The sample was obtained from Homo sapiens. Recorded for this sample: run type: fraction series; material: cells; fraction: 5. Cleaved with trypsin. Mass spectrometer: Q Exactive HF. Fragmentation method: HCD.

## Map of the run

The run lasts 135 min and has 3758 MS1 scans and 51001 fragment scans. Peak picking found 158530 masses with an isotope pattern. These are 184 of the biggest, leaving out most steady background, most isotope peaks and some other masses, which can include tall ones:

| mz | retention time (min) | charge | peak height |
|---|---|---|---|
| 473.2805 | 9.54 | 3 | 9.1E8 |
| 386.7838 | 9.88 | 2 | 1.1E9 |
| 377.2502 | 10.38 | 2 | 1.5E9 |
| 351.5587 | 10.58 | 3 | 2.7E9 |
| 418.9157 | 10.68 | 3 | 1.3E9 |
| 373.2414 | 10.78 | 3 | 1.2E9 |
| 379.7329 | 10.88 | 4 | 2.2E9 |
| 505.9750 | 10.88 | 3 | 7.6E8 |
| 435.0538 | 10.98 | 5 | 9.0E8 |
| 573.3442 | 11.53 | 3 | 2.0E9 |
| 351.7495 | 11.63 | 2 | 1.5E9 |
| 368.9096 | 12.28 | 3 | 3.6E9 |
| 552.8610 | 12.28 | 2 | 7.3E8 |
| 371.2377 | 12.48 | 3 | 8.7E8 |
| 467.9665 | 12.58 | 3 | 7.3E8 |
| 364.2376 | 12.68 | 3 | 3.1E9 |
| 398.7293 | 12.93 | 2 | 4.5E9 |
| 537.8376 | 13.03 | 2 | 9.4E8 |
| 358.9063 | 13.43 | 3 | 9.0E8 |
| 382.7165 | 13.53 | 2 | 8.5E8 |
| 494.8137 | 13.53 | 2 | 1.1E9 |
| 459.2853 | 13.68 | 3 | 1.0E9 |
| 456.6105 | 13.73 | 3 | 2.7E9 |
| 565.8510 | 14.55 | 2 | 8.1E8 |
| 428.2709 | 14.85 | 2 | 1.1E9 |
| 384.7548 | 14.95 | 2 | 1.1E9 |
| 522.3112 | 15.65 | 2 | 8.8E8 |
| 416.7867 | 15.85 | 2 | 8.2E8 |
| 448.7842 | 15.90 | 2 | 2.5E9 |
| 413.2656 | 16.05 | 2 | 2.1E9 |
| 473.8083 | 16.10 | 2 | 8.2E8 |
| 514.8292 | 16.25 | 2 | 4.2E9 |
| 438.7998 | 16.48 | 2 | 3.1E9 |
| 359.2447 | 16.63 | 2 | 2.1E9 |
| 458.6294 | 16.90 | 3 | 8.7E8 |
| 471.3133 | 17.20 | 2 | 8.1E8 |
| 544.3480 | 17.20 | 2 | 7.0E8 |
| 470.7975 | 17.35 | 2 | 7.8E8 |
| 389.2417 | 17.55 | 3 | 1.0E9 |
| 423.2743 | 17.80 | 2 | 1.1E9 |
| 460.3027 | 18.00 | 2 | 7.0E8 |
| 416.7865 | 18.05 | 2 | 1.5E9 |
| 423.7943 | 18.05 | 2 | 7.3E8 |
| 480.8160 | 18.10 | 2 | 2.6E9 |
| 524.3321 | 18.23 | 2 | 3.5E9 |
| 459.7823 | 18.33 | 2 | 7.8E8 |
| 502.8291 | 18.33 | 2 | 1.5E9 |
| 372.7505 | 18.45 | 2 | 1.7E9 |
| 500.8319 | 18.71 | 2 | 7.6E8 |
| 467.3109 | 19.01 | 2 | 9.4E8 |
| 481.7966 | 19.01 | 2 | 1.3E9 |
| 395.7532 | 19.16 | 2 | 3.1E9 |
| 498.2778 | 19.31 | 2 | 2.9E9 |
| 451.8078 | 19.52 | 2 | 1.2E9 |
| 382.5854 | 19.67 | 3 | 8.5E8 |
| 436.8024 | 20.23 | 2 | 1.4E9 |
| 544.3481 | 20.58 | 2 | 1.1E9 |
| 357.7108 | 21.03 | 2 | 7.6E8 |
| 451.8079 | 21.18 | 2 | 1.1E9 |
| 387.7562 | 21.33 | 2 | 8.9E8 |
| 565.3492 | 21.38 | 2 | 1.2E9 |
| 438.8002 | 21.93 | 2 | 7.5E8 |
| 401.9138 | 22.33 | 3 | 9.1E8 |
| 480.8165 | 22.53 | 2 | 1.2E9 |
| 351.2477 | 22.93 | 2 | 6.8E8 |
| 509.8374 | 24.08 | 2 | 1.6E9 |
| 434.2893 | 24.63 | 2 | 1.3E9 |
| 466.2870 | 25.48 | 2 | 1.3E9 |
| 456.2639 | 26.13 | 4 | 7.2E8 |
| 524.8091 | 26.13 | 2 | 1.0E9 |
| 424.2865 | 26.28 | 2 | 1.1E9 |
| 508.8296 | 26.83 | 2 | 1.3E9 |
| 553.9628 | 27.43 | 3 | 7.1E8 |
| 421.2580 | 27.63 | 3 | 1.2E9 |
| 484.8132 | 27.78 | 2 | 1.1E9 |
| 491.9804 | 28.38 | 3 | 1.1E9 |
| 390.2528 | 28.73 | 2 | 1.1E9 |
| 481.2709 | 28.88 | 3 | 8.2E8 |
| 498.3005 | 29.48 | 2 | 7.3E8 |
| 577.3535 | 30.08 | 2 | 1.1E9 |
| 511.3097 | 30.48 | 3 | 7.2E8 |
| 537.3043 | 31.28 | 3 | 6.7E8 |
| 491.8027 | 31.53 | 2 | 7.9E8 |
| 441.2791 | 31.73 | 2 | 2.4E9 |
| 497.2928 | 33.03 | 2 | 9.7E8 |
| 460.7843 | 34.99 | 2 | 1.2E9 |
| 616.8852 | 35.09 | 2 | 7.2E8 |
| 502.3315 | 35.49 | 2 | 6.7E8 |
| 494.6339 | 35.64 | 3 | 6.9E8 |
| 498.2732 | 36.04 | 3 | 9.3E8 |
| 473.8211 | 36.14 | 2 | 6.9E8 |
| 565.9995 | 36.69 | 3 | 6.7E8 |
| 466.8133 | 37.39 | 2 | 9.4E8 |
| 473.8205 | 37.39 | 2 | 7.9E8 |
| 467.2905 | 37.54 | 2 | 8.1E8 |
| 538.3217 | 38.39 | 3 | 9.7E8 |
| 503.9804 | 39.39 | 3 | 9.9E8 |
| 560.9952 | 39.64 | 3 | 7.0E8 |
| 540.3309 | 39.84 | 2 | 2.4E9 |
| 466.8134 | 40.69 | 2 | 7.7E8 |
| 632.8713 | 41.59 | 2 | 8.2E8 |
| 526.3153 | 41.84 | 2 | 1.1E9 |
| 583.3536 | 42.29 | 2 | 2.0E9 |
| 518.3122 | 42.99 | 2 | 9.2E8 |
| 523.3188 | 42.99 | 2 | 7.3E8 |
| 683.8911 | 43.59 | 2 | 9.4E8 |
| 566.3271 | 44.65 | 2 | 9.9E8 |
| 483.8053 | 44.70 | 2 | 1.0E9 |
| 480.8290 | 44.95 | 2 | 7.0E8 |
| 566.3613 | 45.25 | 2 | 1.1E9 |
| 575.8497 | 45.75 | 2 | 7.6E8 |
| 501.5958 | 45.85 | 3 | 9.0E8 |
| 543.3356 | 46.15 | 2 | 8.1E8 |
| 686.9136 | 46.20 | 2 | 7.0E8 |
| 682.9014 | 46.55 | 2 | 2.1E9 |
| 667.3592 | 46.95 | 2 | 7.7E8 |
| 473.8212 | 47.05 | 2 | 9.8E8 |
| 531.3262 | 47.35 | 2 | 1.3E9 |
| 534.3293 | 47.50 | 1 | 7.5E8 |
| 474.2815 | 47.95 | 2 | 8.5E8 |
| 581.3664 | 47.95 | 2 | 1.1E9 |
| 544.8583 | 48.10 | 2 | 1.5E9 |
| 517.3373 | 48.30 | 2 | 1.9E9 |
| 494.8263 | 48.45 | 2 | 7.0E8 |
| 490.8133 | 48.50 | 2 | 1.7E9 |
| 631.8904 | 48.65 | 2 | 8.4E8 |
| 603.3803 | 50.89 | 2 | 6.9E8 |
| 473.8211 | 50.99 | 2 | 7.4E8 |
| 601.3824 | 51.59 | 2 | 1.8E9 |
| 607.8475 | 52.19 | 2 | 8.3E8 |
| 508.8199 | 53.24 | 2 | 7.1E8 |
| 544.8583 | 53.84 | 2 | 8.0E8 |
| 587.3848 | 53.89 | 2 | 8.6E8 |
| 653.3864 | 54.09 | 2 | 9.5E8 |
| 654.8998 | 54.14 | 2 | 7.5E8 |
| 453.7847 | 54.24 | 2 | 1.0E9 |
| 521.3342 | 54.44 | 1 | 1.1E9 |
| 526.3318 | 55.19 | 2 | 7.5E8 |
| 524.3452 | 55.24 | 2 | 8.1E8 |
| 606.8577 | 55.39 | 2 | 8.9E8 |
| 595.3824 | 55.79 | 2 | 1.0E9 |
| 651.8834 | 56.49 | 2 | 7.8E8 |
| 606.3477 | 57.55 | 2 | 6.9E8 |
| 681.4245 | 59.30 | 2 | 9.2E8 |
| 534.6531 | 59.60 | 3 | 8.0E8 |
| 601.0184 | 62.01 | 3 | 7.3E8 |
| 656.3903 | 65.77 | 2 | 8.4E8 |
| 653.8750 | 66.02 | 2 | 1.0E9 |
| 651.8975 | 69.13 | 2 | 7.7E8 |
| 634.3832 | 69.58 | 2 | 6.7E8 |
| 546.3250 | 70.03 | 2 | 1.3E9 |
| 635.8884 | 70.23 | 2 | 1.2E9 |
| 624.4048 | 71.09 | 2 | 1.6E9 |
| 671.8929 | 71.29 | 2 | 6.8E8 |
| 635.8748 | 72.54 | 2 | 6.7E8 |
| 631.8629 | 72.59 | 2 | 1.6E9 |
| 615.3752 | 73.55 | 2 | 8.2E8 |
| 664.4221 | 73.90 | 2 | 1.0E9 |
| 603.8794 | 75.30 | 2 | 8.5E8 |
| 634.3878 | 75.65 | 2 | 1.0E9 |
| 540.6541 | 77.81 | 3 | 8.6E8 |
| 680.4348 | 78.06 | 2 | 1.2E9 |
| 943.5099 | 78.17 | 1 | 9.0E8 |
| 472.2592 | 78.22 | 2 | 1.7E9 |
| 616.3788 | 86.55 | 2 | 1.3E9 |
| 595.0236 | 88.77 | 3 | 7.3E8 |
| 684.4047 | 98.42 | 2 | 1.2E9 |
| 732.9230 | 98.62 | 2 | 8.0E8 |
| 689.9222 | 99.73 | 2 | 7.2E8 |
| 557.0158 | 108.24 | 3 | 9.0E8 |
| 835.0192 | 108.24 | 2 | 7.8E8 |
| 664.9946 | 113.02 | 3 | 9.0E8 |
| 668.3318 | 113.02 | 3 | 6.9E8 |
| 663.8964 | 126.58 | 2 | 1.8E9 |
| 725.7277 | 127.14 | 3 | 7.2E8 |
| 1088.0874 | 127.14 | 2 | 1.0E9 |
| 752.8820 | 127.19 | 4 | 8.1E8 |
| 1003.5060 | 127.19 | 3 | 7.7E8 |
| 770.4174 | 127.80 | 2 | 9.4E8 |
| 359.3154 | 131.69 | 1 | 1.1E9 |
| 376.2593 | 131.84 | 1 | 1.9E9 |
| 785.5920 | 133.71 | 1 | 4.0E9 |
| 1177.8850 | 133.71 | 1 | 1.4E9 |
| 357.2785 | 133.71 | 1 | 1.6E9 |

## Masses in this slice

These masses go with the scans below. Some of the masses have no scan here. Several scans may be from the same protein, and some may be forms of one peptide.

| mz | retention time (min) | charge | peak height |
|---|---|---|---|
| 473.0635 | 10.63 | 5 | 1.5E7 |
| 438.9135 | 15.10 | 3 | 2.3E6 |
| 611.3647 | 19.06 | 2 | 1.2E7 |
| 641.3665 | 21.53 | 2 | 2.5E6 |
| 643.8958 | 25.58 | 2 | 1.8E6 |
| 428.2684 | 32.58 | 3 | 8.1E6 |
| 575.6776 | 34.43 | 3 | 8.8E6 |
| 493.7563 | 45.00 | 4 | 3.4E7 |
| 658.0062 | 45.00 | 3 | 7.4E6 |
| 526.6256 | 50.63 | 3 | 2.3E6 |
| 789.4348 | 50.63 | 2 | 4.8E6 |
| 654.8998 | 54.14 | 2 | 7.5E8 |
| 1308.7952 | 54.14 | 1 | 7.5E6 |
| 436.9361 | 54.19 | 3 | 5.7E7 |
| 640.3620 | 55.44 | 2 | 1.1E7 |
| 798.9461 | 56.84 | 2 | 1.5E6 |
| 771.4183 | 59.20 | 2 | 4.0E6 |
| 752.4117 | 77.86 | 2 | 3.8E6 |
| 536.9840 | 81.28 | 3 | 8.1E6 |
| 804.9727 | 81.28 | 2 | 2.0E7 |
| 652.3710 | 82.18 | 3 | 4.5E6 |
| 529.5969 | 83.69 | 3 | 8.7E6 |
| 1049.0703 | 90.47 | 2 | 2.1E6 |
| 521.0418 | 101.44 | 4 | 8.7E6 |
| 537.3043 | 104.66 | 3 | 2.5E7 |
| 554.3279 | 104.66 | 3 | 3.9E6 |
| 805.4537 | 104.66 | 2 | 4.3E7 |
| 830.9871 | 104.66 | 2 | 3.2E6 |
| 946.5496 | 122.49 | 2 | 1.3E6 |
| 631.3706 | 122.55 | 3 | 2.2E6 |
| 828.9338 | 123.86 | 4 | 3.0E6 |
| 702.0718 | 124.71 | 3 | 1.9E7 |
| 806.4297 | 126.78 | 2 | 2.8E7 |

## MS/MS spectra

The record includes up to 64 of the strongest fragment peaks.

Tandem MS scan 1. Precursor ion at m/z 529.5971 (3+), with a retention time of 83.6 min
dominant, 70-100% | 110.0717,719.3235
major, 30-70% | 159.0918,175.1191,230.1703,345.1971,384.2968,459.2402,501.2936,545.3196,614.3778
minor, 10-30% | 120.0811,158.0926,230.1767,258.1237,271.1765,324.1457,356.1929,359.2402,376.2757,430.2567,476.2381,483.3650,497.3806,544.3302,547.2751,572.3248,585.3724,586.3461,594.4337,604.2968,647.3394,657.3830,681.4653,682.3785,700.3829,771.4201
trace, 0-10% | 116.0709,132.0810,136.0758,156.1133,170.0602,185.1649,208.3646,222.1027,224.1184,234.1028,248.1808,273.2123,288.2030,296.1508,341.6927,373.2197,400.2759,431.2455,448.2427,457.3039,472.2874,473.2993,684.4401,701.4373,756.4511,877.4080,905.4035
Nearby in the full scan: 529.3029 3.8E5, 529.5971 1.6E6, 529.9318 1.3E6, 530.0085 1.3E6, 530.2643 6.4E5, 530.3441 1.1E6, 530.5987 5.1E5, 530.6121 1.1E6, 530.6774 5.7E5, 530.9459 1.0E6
Top candidate: [TMT6plex]-DMAGDWHWALR [very high, 99%]
Peak annotations:
immonium H 110.0717
y1-NH3 158.0926
immonium W 159.0918
y1 175.1191
cleaved tag 230.1703
int. WA 258.1237
y2-NH3 271.1765
y2 288.2030
int. WH-CO 296.1508
int. WH 324.1457
y5²⁺ 341.6927
b1 345.1971
y3 359.2402
a2 448.2427
b2 476.2381
y4 545.3196
b3 547.2751
b4 604.2968
y5 682.3785
b5 719.3235
a6 877.4080
b6 905.4035
Likely co-fragmented peptide: [TMT6plex]-DNIQAMVIVPTR (3+, m/z 529.30): y3 373.2197, b2 459.2402, y4 472.2874, b3 572.3248, y5 585.3724, y6 684.4401, b4 700.3829, b5 771.4201

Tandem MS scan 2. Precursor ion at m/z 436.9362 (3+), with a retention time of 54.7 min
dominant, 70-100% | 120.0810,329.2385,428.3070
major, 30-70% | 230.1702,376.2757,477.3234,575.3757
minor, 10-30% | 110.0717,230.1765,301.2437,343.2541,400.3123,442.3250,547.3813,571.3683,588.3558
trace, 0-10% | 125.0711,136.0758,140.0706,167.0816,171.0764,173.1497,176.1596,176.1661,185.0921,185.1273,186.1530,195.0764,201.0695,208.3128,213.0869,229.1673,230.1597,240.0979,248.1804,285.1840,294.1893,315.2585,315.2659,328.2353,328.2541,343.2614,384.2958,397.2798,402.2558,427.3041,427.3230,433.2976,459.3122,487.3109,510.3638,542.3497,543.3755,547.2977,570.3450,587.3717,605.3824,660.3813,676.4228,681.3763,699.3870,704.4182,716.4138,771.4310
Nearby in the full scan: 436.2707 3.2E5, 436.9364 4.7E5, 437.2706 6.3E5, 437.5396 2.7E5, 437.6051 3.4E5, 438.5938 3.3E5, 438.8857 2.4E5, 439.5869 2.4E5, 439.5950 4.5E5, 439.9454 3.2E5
Top candidate: [TMT6plex]-VVFEQTK[TMT6plex] [very high, 99%]
Peak annotations:
immonium F 120.0810
y2-H2O²⁺ 230.1597
cleaved tag 230.1702
y3-H2O²⁺ 294.1893
a1 301.2437
b1 329.2385
y1 376.2757
a2 400.3123
b2 428.3070
y2-H2O 459.3122
y2 477.3234
a3 547.3813
b3 575.3757
y3-H2O 587.3717
y3-NH3 588.3558
y3 605.3824
a4 676.4228
b4 704.4182
y4-H2O 716.4138

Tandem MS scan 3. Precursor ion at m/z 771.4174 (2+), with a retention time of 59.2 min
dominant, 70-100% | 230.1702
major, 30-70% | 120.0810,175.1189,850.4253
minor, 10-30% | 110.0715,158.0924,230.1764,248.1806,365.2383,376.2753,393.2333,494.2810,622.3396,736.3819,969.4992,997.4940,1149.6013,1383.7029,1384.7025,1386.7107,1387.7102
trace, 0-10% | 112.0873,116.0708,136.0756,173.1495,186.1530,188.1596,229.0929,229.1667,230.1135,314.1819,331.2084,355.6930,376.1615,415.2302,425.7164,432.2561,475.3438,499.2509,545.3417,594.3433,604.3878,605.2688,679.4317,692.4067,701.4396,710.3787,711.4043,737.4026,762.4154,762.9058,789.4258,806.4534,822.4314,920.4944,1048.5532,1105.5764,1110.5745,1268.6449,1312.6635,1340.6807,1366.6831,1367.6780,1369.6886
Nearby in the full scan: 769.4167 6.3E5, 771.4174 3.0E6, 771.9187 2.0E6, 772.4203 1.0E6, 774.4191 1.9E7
Top candidate: [TMT6plex]-YTQNNFITGVR [very high, 99%]
Peak annotations:
immonium R-NH3 112.0873
immonium F 120.0810
immonium Y 136.0756
y1-NH3 158.0924
y1 175.1189
int. NN 229.0929
int. TQ 230.1135
cleaved tag 230.1702
y3-NH3 314.1819
y3 331.2084
a1 365.2383
int. NNF 376.1615
b1 393.2333
y4-NH3 415.2302
y4 432.2561
b2 494.2810
y5 545.3417
a3 594.3433
b3 622.3396
y6 692.4067
b4 736.3819
prec-H2O²⁺ 762.4154
prec-NH3²⁺ 762.9058
y7-NH3 789.4258
y7 806.4534
a5 822.4314
b5 850.4253
y8 920.4944
a6 969.4992
b6 997.4940
y9 1048.5532
b7 1110.5745
y10 1149.6013
b9 1268.6449

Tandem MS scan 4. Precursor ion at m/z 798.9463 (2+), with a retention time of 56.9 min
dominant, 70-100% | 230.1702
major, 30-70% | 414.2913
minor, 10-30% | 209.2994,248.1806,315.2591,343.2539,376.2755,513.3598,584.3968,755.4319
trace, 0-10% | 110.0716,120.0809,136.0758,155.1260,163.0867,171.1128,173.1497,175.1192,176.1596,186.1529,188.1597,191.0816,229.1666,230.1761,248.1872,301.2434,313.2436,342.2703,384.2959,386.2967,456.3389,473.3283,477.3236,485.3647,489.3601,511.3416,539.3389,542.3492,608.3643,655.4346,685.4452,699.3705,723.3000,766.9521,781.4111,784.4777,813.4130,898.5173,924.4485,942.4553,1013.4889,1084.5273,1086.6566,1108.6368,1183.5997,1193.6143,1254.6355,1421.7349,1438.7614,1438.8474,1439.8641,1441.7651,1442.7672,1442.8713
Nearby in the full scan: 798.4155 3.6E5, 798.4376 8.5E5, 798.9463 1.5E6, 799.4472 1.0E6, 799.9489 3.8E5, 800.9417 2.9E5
Top candidate: [TMT6plex]-IAVAAQ[Deamidated]NC[Carbamidomethyl]YK[TMT6plex] [very high, 99%]
Peak annotations:
immonium Y 136.0758
int. AV 171.1128
cleaved tag 230.1702
a1 315.2591
b1 343.2539
y1 376.2755
a2 386.2967
b2 414.2913
a3 485.3647
b3 513.3598
y2 539.3389
b4 584.3968
b5 655.4346
y3 699.3705
b6 784.4777
y4 813.4130
b7 898.5173
y5 942.4553
y6 1013.4889
y7 1084.5273
y8 1183.5997
y9 1254.6355

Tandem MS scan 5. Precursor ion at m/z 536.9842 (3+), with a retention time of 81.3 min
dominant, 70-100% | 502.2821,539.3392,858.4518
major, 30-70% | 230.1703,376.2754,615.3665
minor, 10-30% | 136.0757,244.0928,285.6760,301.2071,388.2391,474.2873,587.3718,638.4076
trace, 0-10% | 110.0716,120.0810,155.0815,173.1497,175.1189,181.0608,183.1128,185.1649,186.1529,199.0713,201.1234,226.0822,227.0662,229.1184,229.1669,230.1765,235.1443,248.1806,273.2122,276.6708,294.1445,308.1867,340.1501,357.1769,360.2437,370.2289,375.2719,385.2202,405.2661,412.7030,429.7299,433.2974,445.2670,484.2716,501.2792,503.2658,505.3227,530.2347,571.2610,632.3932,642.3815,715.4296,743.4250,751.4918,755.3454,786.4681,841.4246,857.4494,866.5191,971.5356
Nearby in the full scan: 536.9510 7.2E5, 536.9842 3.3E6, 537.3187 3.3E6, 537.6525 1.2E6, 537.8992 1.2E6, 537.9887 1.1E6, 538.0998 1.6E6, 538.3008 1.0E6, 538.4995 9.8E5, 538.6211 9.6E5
Top candidate: [TMT6plex]-ASNLQDLVYK[TMT6plex] [very high, 99%]
Peak annotations:
immonium Y 136.0757
int. DL-CO 201.1234
int. DL 229.1184
cleaved tag 230.1703
int. QD 244.0928
a1 273.2122
b1 301.2071
int. LQD 357.1769
a2 360.2437
b2-H2O 370.2289
y1 376.2754
b2 388.2391
a3 474.2873
b3-H2O 484.2716
b3 502.2821
y2 539.3392
a4 587.3718
b4 615.3665
y3 638.4076
a5 715.4296
b5 743.4250
y4 751.4918
b6-NH3 841.4246
b6 858.4518
y5 866.5191
b7 971.5356

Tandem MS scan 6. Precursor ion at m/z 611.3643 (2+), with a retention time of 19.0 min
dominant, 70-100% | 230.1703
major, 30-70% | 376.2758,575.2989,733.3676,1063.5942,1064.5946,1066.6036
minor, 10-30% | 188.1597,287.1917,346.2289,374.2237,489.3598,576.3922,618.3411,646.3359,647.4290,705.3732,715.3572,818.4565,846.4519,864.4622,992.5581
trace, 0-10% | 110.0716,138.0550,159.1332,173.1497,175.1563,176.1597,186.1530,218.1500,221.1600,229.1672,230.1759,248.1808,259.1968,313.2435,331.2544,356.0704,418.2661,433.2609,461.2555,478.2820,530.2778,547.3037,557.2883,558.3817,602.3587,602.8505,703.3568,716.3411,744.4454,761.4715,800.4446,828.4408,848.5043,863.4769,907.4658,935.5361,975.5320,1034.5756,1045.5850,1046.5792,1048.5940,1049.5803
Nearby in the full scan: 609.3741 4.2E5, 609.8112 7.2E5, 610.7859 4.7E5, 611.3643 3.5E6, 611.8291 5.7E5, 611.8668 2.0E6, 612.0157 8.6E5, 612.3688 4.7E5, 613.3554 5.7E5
Top candidate: [TMT6plex]-GSSNASLK[TMT6plex] [very high, 99%]
Peak annotations:
cleaved tag 230.1703
a1 259.1968
b1 287.1917
a2 346.2289
b2 374.2237
y1 376.2758
a3 433.2609
b3 461.2555
y2 489.3598
a4 547.3037
b4-H2O 557.2883
y3-H2O 558.3817
b4 575.2989
y3 576.3922
prec-H2O²⁺ 602.3587
prec-NH3²⁺ 602.8505
a5 618.3411
b5 646.3359
y4 647.4290
a6 705.3732
b6-H2O 715.3572
b6-NH3 716.3411
b6 733.3676
y5-NH3 744.4454
y5 761.4715
a7 818.4565
b7-H2O 828.4408
b7 846.4519
y6 848.5043
y7 935.5361

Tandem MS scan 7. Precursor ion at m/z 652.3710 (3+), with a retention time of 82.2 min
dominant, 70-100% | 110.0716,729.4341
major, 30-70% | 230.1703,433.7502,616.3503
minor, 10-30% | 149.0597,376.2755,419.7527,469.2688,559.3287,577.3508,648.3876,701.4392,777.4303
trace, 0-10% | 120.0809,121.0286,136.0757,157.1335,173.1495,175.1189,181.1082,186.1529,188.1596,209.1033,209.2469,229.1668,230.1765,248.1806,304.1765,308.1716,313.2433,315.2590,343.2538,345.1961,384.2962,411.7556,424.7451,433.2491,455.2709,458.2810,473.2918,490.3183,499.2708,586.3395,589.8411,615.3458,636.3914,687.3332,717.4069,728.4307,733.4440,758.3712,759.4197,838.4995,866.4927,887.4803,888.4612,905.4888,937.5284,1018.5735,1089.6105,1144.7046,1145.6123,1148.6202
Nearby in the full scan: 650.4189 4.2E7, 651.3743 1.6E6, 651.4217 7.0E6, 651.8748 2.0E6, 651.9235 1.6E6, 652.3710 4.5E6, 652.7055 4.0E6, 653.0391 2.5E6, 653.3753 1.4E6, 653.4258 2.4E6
Top candidate: [TMT6plex]-ITDGLHALQEASNK[TMT6plex] [very high, 99%]
Peak annotations:
immonium H 110.0716
int. HA-CO 181.1082
int. HA 209.1033
cleaved tag 230.1703
int. GLH 308.1716
a1 315.2590
b1 343.2538
y1 376.2755
b6-H2O²⁺ 424.7451
b6²⁺ 433.7502
b7²⁺ 469.2688
y2-NH3 473.2918
y2 490.3183
b3 559.3287
y3 577.3508
b9²⁺ 589.8411
b4 616.3503
y4 648.3876
a5 701.4392
b5 729.4341
y5-H2O 759.4197
y5 777.4303
a6 838.4995
b6 866.4927
y6-H2O 887.4803
y6-NH3 888.4612
y6 905.4888
b7 937.5284
y7 1018.5735
y8 1089.6105

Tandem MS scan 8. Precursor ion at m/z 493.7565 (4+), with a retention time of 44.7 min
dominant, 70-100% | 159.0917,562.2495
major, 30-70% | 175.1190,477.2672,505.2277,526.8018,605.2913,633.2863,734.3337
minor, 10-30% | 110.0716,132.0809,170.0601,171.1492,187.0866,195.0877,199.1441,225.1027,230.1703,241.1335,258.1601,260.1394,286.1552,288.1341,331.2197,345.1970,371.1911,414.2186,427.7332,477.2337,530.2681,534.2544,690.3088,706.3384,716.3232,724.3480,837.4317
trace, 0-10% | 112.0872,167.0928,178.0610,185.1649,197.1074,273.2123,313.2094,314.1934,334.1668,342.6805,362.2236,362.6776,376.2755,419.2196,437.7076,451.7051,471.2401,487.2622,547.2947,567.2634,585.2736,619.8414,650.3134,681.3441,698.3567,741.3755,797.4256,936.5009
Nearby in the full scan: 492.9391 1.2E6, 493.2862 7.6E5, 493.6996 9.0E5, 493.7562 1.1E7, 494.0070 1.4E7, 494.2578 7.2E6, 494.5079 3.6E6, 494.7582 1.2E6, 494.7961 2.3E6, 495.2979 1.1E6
Top candidate: [TMT6plex]-DC[Carbamidomethyl]GATWVVLGHSERR [very high, 99%]
Peak annotations:
immonium H 110.0716
immonium R-NH3 112.0872
immonium W 159.0917
int. GH-CO 167.0928
int. VV-CO 171.1492
y1 175.1190
int. GH 195.0877
int. VV 199.1441
cleaved tag 230.1703
int. WV-CO 258.1601
int. TW-CO 260.1394
int. WV 286.1552
int. TW 288.1341
y2-H2O 313.2094
y2-NH3 314.1934
y2 331.2197
y5-NH3²⁺ 334.1668
y5²⁺ 342.6805
b1 345.1970
y6-NH3²⁺ 362.6776
y6²⁺ 371.1911
y7-NH3²⁺ 419.2196
y7²⁺ 427.7332
a2 477.2337
y8²⁺ 477.2672
b2 505.2277
y9²⁺ 526.8018
y4-NH3 530.2681
a3 534.2544
y4 547.2947
b3 562.2495
a4 605.2913
y10²⁺ 619.8414
b4 633.2863
a5 706.3384
b5-H2O 716.3232
y6-NH3 724.3480
b5 734.3337
y6 741.3755
y7-NH3 837.4317
y8-NH3 936.5009

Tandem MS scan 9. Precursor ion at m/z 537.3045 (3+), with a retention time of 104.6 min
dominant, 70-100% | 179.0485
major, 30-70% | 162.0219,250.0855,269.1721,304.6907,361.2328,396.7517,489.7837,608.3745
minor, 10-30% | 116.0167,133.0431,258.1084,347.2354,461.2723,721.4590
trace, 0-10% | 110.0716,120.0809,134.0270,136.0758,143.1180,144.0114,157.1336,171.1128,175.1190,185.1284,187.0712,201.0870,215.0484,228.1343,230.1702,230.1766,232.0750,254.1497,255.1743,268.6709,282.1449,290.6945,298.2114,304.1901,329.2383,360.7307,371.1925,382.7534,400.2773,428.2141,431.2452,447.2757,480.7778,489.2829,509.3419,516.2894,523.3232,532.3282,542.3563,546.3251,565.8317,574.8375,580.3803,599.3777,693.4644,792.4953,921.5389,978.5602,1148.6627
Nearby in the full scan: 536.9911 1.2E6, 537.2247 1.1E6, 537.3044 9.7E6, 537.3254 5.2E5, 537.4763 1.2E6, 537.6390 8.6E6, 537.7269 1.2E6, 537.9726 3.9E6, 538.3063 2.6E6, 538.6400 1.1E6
Top candidate: [TMT6plex]-VAHALAEGLGVIAC[Carbamidomethyl] [very high, 99%]
Peak annotations:
immonium H 110.0716
immonium C(cam) 133.0431
int. GL-CO 143.1180
int. AL-CO 157.1336
int. GL 171.1128
y1 179.0485
int. AL 185.1284
int. EG 187.0712
int. AE 201.0870
int. GLG 228.1343
cleaved tag 230.1702
y2-H2O 232.0750
y2 250.0855
int. AEG 258.1084
b3²⁺ 269.1721
b4²⁺ 304.6907
b1 329.2383
b5²⁺ 361.2328
int. LAEG 371.1925
b6²⁺ 396.7517
b2 400.2773
b7²⁺ 461.2723
b8-H2O²⁺ 480.7778
b8²⁺ 489.7837
a3 509.3419
b9²⁺ 546.3251
b10-H2O²⁺ 565.8317
b10²⁺ 574.8375
a4 580.3803
b4 608.3745
a5 693.4644
b5 721.4590
b6 792.4953
b7 921.5389
b8 978.5602
b10 1148.6627

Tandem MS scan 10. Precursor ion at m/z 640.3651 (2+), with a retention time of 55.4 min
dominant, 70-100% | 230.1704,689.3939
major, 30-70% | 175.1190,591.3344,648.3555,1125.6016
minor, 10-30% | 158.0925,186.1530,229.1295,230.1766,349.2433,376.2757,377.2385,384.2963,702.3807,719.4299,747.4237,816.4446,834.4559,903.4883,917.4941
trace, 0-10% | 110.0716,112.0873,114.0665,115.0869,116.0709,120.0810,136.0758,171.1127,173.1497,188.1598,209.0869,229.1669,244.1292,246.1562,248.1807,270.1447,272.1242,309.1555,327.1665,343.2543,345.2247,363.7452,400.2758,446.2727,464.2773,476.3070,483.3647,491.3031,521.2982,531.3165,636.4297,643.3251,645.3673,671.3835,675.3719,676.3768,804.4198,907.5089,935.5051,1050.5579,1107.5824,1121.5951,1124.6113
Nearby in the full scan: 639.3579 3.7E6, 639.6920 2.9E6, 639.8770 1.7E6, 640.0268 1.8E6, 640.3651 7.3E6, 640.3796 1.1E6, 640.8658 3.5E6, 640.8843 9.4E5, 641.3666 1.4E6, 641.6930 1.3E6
Top candidate: [TMT6plex]-FVDGVSTVAR [very high, 99%]
Peak annotations:
immonium R-NH3 112.0873
immonium F 120.0810
y1-NH3 158.0925
int. VA 171.1127
y1 175.1190
y2-NH3 229.1295
cleaved tag 230.1704
int. GVS 244.1292
y2 246.1562
int. VDG 272.1242
y3 345.2247
a1 349.2433
b1 377.2385
y4 446.2727
b2 476.3070
b3 591.3344
b4 648.3555
y7-H2O 671.3835
y7 689.3939
a5 719.4299
b5 747.4237
y8 804.4198
b6-H2O 816.4446
b6 834.4559
y9 903.4883
a7 907.5089
b7-H2O 917.4941
b7 935.5051

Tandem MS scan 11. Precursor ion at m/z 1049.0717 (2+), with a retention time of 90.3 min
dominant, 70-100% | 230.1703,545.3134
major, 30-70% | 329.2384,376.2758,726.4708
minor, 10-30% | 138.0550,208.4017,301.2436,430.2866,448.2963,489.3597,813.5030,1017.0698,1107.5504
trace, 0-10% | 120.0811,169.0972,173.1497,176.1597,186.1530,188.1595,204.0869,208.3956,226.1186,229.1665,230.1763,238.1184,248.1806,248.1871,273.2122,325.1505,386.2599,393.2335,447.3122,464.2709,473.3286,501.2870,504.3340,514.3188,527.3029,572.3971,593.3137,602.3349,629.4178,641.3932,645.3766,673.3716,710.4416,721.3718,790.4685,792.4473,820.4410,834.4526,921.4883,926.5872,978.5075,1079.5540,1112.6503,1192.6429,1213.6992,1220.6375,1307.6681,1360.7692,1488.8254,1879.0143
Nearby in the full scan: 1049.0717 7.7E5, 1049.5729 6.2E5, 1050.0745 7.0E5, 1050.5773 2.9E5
Top candidate: [TMT6plex]-VTN[Deamidated]GAFTGEISPGM[Oxidation]IK[TMT6plex] [low, 55%]; or [TMT6plex]-VTN[Deamidated]GAFTGEISP[Oxidation]GMIK[TMT6plex] [low, 40%]
Peak annotations (top candidate):
immonium F 120.0811
cleaved tag 230.1703
a1 301.2436
b1 329.2384
y1 376.2758
b2 430.2866
y2 489.3597
b3-H2O 527.3029
b3 545.3134
y3-CH4SO 572.3971
b4 602.3349
y4-CH4SO 629.4178
a5 645.3766
b5 673.3716
y5-CH4SO 726.4708
y5 790.4685
a6 792.4473
y6-CH4SO 813.5030
b6 820.4410
b7 921.4883
y7-CH4SO 926.5872
b8 978.5075
prec-CH4SO²⁺ 1017.0698
a9 1079.5540
b9 1107.5504
y9-CH4SO 1112.6503
a10 1192.6429
y10-CH4SO 1213.6992
b10 1220.6375
b11 1307.6681
y11-CH4SO 1360.7692
y13-CH4SO 1488.8254

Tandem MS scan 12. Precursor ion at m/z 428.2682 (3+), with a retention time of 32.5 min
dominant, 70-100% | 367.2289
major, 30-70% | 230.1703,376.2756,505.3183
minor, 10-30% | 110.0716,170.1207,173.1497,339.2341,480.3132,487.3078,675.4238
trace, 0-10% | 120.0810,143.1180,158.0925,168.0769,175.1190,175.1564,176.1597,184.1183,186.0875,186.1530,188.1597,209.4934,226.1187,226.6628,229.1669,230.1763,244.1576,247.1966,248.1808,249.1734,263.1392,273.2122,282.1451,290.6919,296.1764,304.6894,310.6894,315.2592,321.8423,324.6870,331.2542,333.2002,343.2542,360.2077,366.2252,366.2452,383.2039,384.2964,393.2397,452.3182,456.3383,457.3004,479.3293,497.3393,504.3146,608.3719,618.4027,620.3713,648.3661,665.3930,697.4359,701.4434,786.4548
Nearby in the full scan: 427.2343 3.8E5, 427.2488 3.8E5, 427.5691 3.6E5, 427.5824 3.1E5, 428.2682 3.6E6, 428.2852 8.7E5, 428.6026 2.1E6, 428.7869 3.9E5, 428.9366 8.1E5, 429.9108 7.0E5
Top candidate: [TMT6plex]-HIQGLEK[TMT6plex] [very high, 99%]
Peak annotations:
immonium H 110.0716
int. QG-CO 158.0925
b1²⁺ 184.1183
int. QG 186.0875
cleaved tag 230.1703
y2-H2O²⁺ 244.1576
b3-NH3²⁺ 296.1764
b3²⁺ 304.6894
b4-NH3²⁺ 324.6870
b4²⁺ 333.2002
a1 339.2341
b1 367.2289
y1 376.2756
y5-H2O²⁺ 393.2397
a2 452.3182
b2 480.3132
y2-H2O 487.3078
y2 505.3183
b3 608.3719
y3 618.4027
b4-NH3 648.3661
b4 665.3930
y4 675.4238
y5-NH3 786.4548

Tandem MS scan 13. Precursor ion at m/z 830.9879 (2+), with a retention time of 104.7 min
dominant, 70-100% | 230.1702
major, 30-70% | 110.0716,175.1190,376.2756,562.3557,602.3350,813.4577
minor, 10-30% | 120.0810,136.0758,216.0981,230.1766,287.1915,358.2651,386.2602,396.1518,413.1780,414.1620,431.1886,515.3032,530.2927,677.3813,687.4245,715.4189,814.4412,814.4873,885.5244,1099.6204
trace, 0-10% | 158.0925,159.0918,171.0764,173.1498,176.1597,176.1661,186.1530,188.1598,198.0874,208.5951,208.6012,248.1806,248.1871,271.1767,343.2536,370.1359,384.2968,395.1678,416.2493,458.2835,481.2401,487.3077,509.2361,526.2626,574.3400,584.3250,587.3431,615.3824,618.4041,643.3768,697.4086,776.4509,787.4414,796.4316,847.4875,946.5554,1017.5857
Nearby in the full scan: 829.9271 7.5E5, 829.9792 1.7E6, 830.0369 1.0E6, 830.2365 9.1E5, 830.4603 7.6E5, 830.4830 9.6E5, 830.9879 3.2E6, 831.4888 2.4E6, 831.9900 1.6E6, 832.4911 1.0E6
Top candidate: [TMT6plex]-GVESIVAVDWK[TMT6plex] [very high, 99%]
Peak annotations:
immonium W 159.0918
cleaved tag 230.1702
b1 287.1915
a2 358.2651
y1 376.2756
b2 386.2602
a3 487.3077
b3 515.3032
y2 562.3557
a4 574.3400
b4-H2O 584.3250
b4 602.3350
y3 677.3813
a5 687.4245
b5-H2O 697.4086
b5 715.4189
y4 776.4509
b6 814.4873
y5 847.4875
b7 885.5244
y6 946.5554
b9 1099.6204

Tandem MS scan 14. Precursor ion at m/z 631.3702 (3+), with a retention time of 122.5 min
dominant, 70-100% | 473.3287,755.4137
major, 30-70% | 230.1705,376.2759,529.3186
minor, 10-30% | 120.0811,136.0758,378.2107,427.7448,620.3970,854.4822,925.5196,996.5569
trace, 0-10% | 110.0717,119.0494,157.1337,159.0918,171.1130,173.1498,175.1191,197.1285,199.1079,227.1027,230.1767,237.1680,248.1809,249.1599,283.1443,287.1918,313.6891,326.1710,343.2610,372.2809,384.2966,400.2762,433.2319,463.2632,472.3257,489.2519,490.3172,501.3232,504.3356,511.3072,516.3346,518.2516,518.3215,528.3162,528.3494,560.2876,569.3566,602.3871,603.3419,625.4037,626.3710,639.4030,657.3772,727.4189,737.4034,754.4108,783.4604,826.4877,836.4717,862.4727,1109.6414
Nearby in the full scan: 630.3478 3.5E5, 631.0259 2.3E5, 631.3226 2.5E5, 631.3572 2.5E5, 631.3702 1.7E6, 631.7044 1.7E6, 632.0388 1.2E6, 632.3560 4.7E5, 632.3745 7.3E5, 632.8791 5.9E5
Top candidate: [TMT6plex]-GLEPEVAALYFPK[TMT6plex] [very high, 99%]
Peak annotations:
immonium F 120.0811
immonium Y 136.0758
int. VA 171.1130
int. EP-CO 199.1079
int. EP 227.1027
cleaved tag 230.1705
y2²⁺ 237.1680
b1 287.1918
int. PEV 326.1710
a2 372.2809
y1 376.2759
b2 400.2762
y2 473.3287
a3 501.3232
b3-H2O 511.3072
b3 529.3186
y3-H2O 602.3871
y3 620.3970
b4 626.3710
a5 727.4189
b5-H2O 737.4034
b5 755.4137
y4 783.4604
a6 826.4877
b6-H2O 836.4717
b6 854.4822
b7 925.5196
b8 996.5569
b9 1109.6414

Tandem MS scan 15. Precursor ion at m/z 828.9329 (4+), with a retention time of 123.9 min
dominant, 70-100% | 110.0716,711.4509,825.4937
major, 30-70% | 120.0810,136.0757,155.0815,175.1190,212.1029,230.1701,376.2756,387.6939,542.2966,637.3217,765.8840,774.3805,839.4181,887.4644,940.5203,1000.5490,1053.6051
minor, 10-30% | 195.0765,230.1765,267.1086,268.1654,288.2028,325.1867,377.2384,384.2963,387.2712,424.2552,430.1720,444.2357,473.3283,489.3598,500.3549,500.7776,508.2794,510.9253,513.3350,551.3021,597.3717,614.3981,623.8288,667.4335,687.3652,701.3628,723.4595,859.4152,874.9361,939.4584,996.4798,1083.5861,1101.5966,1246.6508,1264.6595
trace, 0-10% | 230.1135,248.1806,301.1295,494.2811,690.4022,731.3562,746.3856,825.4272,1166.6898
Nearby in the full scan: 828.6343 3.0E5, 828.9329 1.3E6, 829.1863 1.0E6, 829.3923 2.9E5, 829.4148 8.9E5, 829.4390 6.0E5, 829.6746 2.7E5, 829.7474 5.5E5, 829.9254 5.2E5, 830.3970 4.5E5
Top candidate: [TMT6plex]-FMEHIITYHEFAENPGLIDNPNLVIR isolated at M+1 [very high, 99%]
Peak annotations:
immonium H 110.0716
immonium F 120.0810
immonium Y 136.0757
int. PG 155.0815
y1 175.1190
int. NP 212.1029
cleaved tag 230.1701
int. EH 267.1086
int. PGL 268.1654
y2 288.2028
int. YH 301.1295
int. PNL 325.1867
b1 377.2384
y3 387.2712
b4²⁺ 387.6939
int. PNLV 424.2552
int. YHE 430.1720
b5²⁺ 444.2357
y4 500.3549
b6²⁺ 500.7776
b2 508.2794
b10³⁺ 510.9253
b7-H2O²⁺ 542.2966
b7²⁺ 551.3021
y5-NH3 597.3717
y5 614.3981
b8-H2O²⁺ 623.8288
b3 637.3217
b9²⁺ 701.3628
y6 711.4509
a4 746.3856
b10²⁺ 765.8840
b4 774.3805
y7 825.4937
b11²⁺ 839.4181
b12²⁺ 874.9361
b5 887.4644
b13²⁺ 939.4584
y8 940.5203
b14²⁺ 996.4798
b6 1000.5490
y9 1053.6051
b7-H2O 1083.5861
b7 1101.5966
y10 1166.6898
b8-H2O 1246.6508
b8 1264.6595

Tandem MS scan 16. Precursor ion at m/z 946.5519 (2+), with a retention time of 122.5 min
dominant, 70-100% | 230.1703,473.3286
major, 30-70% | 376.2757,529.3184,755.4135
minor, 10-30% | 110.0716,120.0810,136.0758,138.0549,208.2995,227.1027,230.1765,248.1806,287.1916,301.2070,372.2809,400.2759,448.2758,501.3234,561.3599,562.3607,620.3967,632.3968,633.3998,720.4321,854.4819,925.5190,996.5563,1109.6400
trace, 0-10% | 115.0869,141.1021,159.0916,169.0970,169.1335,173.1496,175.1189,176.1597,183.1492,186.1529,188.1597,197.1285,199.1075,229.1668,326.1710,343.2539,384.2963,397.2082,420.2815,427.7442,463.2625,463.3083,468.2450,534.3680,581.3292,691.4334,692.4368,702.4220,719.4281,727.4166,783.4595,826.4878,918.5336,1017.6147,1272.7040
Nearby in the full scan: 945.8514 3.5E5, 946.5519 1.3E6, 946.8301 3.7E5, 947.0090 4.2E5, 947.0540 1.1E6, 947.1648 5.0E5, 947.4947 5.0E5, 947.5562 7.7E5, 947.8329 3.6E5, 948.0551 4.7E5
Same neutral mass as scan 14, in a different charge state and at about the same time. Shared peaks include that scan's b6, b7, b8, b9, y1, y2, y3 and y4.
Top candidate: [TMT6plex]-GLEPEVAALYFPK[TMT6plex] [very high, 99%]
Peak annotations:
immonium F 120.0810
immonium Y 136.0758
int. EP-CO 199.1075
int. EP 227.1027
cleaved tag 230.1703
b1 287.1916
int. PEV 326.1710
a2 372.2809
y1 376.2757
int. PEVA 397.2082
b2 400.2759
int. PEVAA 468.2450
y2 473.3286
a3 501.3234
b3 529.3184
int. PEVAAL 581.3292
y3 620.3967
a5 727.4166
b5 755.4135
y4 783.4595
a6 826.4878
b6 854.4819
b7 925.5190
b8 996.5563
b9 1109.6400
b10 1272.7040

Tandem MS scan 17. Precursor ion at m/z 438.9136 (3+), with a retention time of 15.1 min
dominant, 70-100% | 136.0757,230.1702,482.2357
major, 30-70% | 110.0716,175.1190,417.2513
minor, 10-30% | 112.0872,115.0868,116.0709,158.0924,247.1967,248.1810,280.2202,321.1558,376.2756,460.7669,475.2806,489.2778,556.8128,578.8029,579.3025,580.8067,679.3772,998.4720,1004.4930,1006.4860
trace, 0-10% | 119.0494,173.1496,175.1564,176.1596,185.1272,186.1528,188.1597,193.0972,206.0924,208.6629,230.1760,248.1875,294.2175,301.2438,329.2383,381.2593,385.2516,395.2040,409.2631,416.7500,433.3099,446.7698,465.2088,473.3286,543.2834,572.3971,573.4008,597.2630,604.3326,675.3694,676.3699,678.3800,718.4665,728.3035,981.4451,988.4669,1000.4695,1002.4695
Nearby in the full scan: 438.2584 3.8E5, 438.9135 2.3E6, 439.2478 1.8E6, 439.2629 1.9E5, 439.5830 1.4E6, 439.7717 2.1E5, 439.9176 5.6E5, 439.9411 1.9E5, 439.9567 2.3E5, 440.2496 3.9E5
Top candidate: [TMT6plex]-K[TMT6plex]MDSGYR [very high, 99%]
Peak annotations:
immonium R-NH3 112.0872
immonium Y 136.0757
y1-NH3 158.0924
y1 175.1190
cleaved tag 230.1702
b1²⁺ 294.2175
y2-NH3 321.1558
y3 395.2040
b3²⁺ 417.2513
b4²⁺ 460.7669
y4-NH3 465.2088
y4 482.2357
b5²⁺ 489.2778
y5 597.2630
b2 718.4665
y6 728.3035

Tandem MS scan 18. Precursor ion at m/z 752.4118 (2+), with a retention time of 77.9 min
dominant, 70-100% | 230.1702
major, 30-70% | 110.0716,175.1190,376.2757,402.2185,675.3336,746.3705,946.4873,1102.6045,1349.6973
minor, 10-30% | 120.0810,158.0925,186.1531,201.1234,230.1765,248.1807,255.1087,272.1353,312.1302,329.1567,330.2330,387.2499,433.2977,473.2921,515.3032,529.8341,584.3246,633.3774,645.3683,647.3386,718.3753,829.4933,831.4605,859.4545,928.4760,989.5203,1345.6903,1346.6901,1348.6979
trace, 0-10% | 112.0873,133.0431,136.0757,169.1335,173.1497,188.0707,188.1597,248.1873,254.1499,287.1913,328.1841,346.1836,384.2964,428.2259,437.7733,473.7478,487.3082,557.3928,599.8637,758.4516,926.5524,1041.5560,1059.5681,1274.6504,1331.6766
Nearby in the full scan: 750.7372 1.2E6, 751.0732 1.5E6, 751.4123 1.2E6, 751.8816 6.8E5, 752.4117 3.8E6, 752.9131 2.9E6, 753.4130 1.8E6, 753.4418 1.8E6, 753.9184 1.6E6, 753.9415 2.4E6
Top candidate: [TMT6plex]-GDLC[Carbamidomethyl]AISLVGNR [very high, 99%]
Peak annotations:
immonium R-NH3 112.0873
immonium C(cam) 133.0431
y1-NH3 158.0925
y1 175.1190
int. IS 201.1234
cleaved tag 230.1702
y2-NH3 272.1353
b1 287.1913
y3-NH3 329.1567
y3 346.1836
b2 402.2185
y4-NH3 428.2259
a3 487.3082
b3 515.3032
y6 645.3683
a4 647.3386
b4 675.3336
a5 718.3753
b5 746.3705
y7 758.4516
y8 829.4933
a6 831.4605
b6 859.4545
b7-H2O 928.4760
b7 946.4873
y9 989.5203
b8-H2O 1041.5560
b8 1059.5681
y10 1102.6045

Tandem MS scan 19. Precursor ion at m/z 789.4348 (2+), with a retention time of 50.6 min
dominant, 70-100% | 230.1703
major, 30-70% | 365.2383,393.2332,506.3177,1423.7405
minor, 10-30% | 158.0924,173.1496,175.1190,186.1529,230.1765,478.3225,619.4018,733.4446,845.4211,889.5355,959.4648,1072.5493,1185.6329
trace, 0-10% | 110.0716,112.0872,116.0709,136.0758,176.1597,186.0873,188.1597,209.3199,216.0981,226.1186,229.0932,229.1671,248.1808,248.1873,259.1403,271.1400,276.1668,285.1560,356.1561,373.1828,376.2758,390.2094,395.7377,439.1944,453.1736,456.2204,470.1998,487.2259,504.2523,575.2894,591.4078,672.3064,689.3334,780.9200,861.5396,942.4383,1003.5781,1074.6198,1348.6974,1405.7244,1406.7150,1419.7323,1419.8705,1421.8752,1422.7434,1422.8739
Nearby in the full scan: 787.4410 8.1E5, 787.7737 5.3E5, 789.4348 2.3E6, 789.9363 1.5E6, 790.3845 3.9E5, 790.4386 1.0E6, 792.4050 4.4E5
Top candidate: [TMT6plex]-YLINGVNANNTR [very high, 99%]
Peak annotations:
immonium R-NH3 112.0872
immonium Y 136.0758
y1-NH3 158.0924
y1 175.1190
int. NA 186.0873
int. NT 216.0981
int. NN 229.0932
cleaved tag 230.1703
y2-NH3 259.1403
int. NGV 271.1400
y2 276.1668
int. ING 285.1560
a1 365.2383
y3-NH3 373.1828
y3 390.2094
b1 393.2332
a2 478.3225
y4-NH3 487.2259
y4 504.2523
b2 506.3177
y5 575.2894
a3 591.4078
b3 619.4018
y6-NH3 672.3064
y6 689.3334
b4 733.4446
prec-NH3²⁺ 780.9200
y8 845.4211
a6 861.5396
b6 889.5355
y9-NH3 942.4383
y9 959.4648
b7 1003.5781
y10 1072.5493
b8 1074.6198
y11 1185.6329

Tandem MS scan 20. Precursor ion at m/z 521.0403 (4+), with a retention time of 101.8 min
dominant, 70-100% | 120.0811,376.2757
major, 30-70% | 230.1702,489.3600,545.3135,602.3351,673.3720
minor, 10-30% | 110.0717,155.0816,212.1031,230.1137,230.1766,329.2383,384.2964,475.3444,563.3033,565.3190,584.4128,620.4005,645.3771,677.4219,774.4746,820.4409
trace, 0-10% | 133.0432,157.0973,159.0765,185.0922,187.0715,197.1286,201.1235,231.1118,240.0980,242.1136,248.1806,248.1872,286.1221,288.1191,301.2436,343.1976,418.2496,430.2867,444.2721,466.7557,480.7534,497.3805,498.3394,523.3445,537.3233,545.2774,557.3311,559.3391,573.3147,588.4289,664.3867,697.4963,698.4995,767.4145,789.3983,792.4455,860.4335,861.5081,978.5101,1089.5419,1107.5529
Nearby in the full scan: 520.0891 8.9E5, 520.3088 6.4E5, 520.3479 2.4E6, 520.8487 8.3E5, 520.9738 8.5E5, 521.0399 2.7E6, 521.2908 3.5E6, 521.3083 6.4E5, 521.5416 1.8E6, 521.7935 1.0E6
Top candidate: [TMT6plex]-VTN[Deamidated]GAFTGEISPGMIK[TMT6plex] [very high, 98%]
Peak annotations:
immonium F 120.0811
int. PG 155.0816
int. SP-CO 157.0973
int. TG 159.0765
int. SP 185.0922
int. GE 187.0715
int. IS 201.1235
cleaved tag 230.1702
int. SPG 242.1136
int. PGM 286.1221
int. TGE 288.1191
a1 301.2436
b1 329.2383
y1 376.2757
b2 430.2867
y2 489.3600
b3 545.3135
b4 602.3351
y3 620.4005
a5 645.3771
b5 673.3720
y4 677.4219
y5 774.4746
a6 792.4455
b6 820.4409
y6 861.5081
b8 978.5101
b9-H2O 1089.5419
b9 1107.5529

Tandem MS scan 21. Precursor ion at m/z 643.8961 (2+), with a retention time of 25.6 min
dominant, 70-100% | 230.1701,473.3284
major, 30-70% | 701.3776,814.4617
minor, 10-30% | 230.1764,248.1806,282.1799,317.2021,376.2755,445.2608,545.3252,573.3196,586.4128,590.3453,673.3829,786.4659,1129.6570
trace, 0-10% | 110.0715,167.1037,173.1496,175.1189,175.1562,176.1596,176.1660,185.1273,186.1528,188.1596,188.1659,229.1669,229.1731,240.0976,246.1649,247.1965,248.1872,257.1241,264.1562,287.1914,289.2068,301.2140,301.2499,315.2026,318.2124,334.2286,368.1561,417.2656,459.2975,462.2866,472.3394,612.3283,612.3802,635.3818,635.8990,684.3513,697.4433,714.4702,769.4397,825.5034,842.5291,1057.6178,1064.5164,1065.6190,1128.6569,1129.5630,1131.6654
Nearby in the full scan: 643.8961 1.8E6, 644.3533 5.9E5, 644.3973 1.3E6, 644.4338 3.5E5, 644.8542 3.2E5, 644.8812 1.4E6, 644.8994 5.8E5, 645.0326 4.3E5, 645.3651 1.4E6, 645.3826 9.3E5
Top candidate: [TMT6plex]-SQQQLPK[TMT6plex] [very high, 99%]
Peak annotations:
cleaved tag 230.1701
int. QQ 257.1241
a1 289.2068
b1 317.2021
y1 376.2755
a2 417.2656
b2 445.2608
y2 473.3284
a3 545.3252
b3 573.3196
y3 586.4128
prec-NH3²⁺ 635.3818
a4 673.3829
b4-NH3 684.3513
y4-NH3 697.4433
b4 701.3776
y4 714.4702
a5 786.4659
b5 814.4617
y5-NH3 825.5034
y5 842.5291

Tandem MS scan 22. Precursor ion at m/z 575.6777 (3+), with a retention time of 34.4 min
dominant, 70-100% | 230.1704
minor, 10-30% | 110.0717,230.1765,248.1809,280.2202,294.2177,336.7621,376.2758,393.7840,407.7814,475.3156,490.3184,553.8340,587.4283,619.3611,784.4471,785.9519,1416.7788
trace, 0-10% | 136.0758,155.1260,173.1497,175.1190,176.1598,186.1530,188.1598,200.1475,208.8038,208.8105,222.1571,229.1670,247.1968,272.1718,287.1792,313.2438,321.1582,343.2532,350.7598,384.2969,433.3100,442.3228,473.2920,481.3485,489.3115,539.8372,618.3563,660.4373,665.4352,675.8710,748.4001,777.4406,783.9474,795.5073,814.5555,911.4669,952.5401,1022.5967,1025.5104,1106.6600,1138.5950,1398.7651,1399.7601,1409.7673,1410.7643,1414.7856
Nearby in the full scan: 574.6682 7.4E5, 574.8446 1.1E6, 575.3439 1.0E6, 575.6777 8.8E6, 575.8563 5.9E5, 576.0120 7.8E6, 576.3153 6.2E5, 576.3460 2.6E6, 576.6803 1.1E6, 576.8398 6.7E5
Top candidate: [TMT6plex]-K[TMT6plex]LNYEENK[TMT6plex] [very high, 99%]
Peak annotations:
immonium Y 136.0758
cleaved tag 230.1704
b1²⁺ 294.2177
b2²⁺ 350.7598
y1 376.2758
b3²⁺ 407.7814
y2-NH3 473.2920
b4²⁺ 489.3115
y2 490.3184
b5²⁺ 553.8340
b1 587.4283
b6²⁺ 618.3563
y3 619.3611
y4 748.4001
b3 814.5555
y5 911.4669
y6 1025.5104
b5 1106.6600
y7 1138.5950

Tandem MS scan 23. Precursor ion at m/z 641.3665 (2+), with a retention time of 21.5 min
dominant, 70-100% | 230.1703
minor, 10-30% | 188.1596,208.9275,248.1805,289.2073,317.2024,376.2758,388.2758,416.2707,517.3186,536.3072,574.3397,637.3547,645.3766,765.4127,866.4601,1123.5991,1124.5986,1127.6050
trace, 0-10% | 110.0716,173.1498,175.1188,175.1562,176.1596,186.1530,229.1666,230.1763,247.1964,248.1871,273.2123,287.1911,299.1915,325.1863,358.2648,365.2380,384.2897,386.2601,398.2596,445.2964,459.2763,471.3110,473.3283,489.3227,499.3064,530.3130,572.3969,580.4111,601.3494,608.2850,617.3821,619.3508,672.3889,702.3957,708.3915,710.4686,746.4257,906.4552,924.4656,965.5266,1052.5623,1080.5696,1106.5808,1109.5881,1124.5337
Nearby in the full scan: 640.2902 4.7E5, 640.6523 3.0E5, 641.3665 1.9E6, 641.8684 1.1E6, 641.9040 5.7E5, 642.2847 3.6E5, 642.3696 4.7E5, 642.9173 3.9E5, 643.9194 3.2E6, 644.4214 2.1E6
Top candidate: [TMT6plex]-SVTGATC[Carbamidomethyl]K[TMT6plex] [very high, 99%]
Peak annotations:
cleaved tag 230.1703
a1 289.2073
b1 317.2024
y1-H2O 358.2648
y1 376.2758
a2 388.2758
b2-H2O 398.2596
b2 416.2707
a3 489.3227
b3-H2O 499.3064
b3 517.3186
y2 536.3072
b4 574.3397
a5 617.3821
y3 637.3547
b5 645.3766
y4 708.3915
b6 746.4257
y5 765.4127
y6 866.4601
b7 906.4552
y7 965.5266

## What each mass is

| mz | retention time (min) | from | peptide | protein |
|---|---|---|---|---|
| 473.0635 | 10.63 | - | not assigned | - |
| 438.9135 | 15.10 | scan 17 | [TMT6plex]-K[TMT6plex]MDSGYR | SMC2 |
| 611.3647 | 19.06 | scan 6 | [TMT6plex]-GSSNASLK[TMT6plex] | LPIN2 |
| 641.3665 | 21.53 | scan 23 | [TMT6plex]-SVTGATC[Carbamidomethyl]K[TMT6plex] | TPI1 |
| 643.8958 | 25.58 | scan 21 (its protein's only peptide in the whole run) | [TMT6plex]-SQQQLPK[TMT6plex] | CRTC2 (rests on one peptide) |
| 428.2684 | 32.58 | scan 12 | [TMT6plex]-HIQGLEK[TMT6plex] | EIF2D |
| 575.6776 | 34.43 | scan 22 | [TMT6plex]-K[TMT6plex]LNYEENK[TMT6plex] | SMC2 |
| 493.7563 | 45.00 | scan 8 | [TMT6plex]-DC[Carbamidomethyl]GATWVVLGHSERR | TPI1 |
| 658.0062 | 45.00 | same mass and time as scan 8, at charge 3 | [TMT6plex]-DC[Carbamidomethyl]GATWVVLGHSERR | TPI1 |
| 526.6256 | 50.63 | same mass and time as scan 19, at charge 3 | [TMT6plex]-YLINGVNANNTR | SMC2 |
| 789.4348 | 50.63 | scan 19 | [TMT6plex]-YLINGVNANNTR | SMC2 |
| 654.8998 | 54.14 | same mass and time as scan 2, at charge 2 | [TMT6plex]-VVFEQTK[TMT6plex] | TPI1 |
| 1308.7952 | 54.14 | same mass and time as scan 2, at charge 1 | [TMT6plex]-VVFEQTK[TMT6plex] | TPI1 |
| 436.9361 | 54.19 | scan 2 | [TMT6plex]-VVFEQTK[TMT6plex] | TPI1 |
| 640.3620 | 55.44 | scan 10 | [TMT6plex]-FVDGVSTVAR | SMC2 |
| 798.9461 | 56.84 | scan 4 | [TMT6plex]-IAVAAQ[Deamidated]NC[Carbamidomethyl]YK[TMT6plex] | TPI1 |
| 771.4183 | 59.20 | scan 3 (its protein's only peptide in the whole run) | [TMT6plex]-YTQNNFITGVR | SLC30A9 (rests on one peptide) |
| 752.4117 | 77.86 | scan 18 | [TMT6plex]-GDLC[Carbamidomethyl]AISLVGNR | EIF2D |
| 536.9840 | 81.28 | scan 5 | [TMT6plex]-ASNLQDLVYK[TMT6plex] | SMC2 |
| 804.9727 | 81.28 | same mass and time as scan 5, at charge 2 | [TMT6plex]-ASNLQDLVYK[TMT6plex] | SMC2 |
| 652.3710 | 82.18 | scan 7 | [TMT6plex]-ITDGLHALQEASNK[TMT6plex] | SMC2 |
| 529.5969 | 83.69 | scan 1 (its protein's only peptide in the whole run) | [TMT6plex]-DMAGDWHWALR | SPNS1 (rests on one peptide) |
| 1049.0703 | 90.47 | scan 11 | [TMT6plex]-VTN[Deamidated]GAFTGEISPGM[Oxidation]IK[TMT6plex] (site uncertain) | TPI1 |
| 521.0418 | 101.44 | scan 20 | [TMT6plex]-VTN[Deamidated]GAFTGEISPGMIK[TMT6plex] | TPI1 |
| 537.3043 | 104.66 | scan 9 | [TMT6plex]-VAHALAEGLGVIAC[Carbamidomethyl] | TPI1 |
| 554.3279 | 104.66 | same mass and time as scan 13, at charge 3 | [TMT6plex]-GVESIVAVDWK[TMT6plex] | EIF2D |
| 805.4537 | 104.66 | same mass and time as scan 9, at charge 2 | [TMT6plex]-VAHALAEGLGVIAC[Carbamidomethyl] | TPI1 |
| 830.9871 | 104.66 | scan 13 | [TMT6plex]-GVESIVAVDWK[TMT6plex] | EIF2D |
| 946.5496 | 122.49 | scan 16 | [TMT6plex]-GLEPEVAALYFPK[TMT6plex] | LPIN2 |
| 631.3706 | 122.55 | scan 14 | [TMT6plex]-GLEPEVAALYFPK[TMT6plex] | LPIN2 |
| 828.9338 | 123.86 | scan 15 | [TMT6plex]-FMEHIITYHEFAENPGLIDNPNLVIR isolated at M+1 | LPIN2 |
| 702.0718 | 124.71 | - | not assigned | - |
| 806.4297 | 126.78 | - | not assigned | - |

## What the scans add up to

- Scans 2, 4, 8, 9, 11, 20 and 23: 6 peptides of Triosephosphate isomerase (TPI1, P60174). These scans cover residues 60-100, 114-127, 143-149 and 212-219 of its 249 residues.
- Scans 5, 7, 10, 17, 19 and 22: 6 peptides of Structural maintenance of chromosomes protein 2 (SMC2, O95347). These scans cover residues 59-68, 115-126, 355-368, 439-445, 467-474 and 1161-1170 of its 1197 residues.
- Scans 6, 14, 15 and 16: 3 peptides of Phosphatidate phosphatase LPIN2 (LPIN2, Q92539). These scans cover residues 198-205, 410-422 and 488-513 of its 896 residues.
- Scans 12, 13 and 18: 3 peptides of Eukaryotic translation initiation factor 2D (EIF2D, P41214). These scans cover residues 130-141, 338-348 and 570-576 of its 584 residues.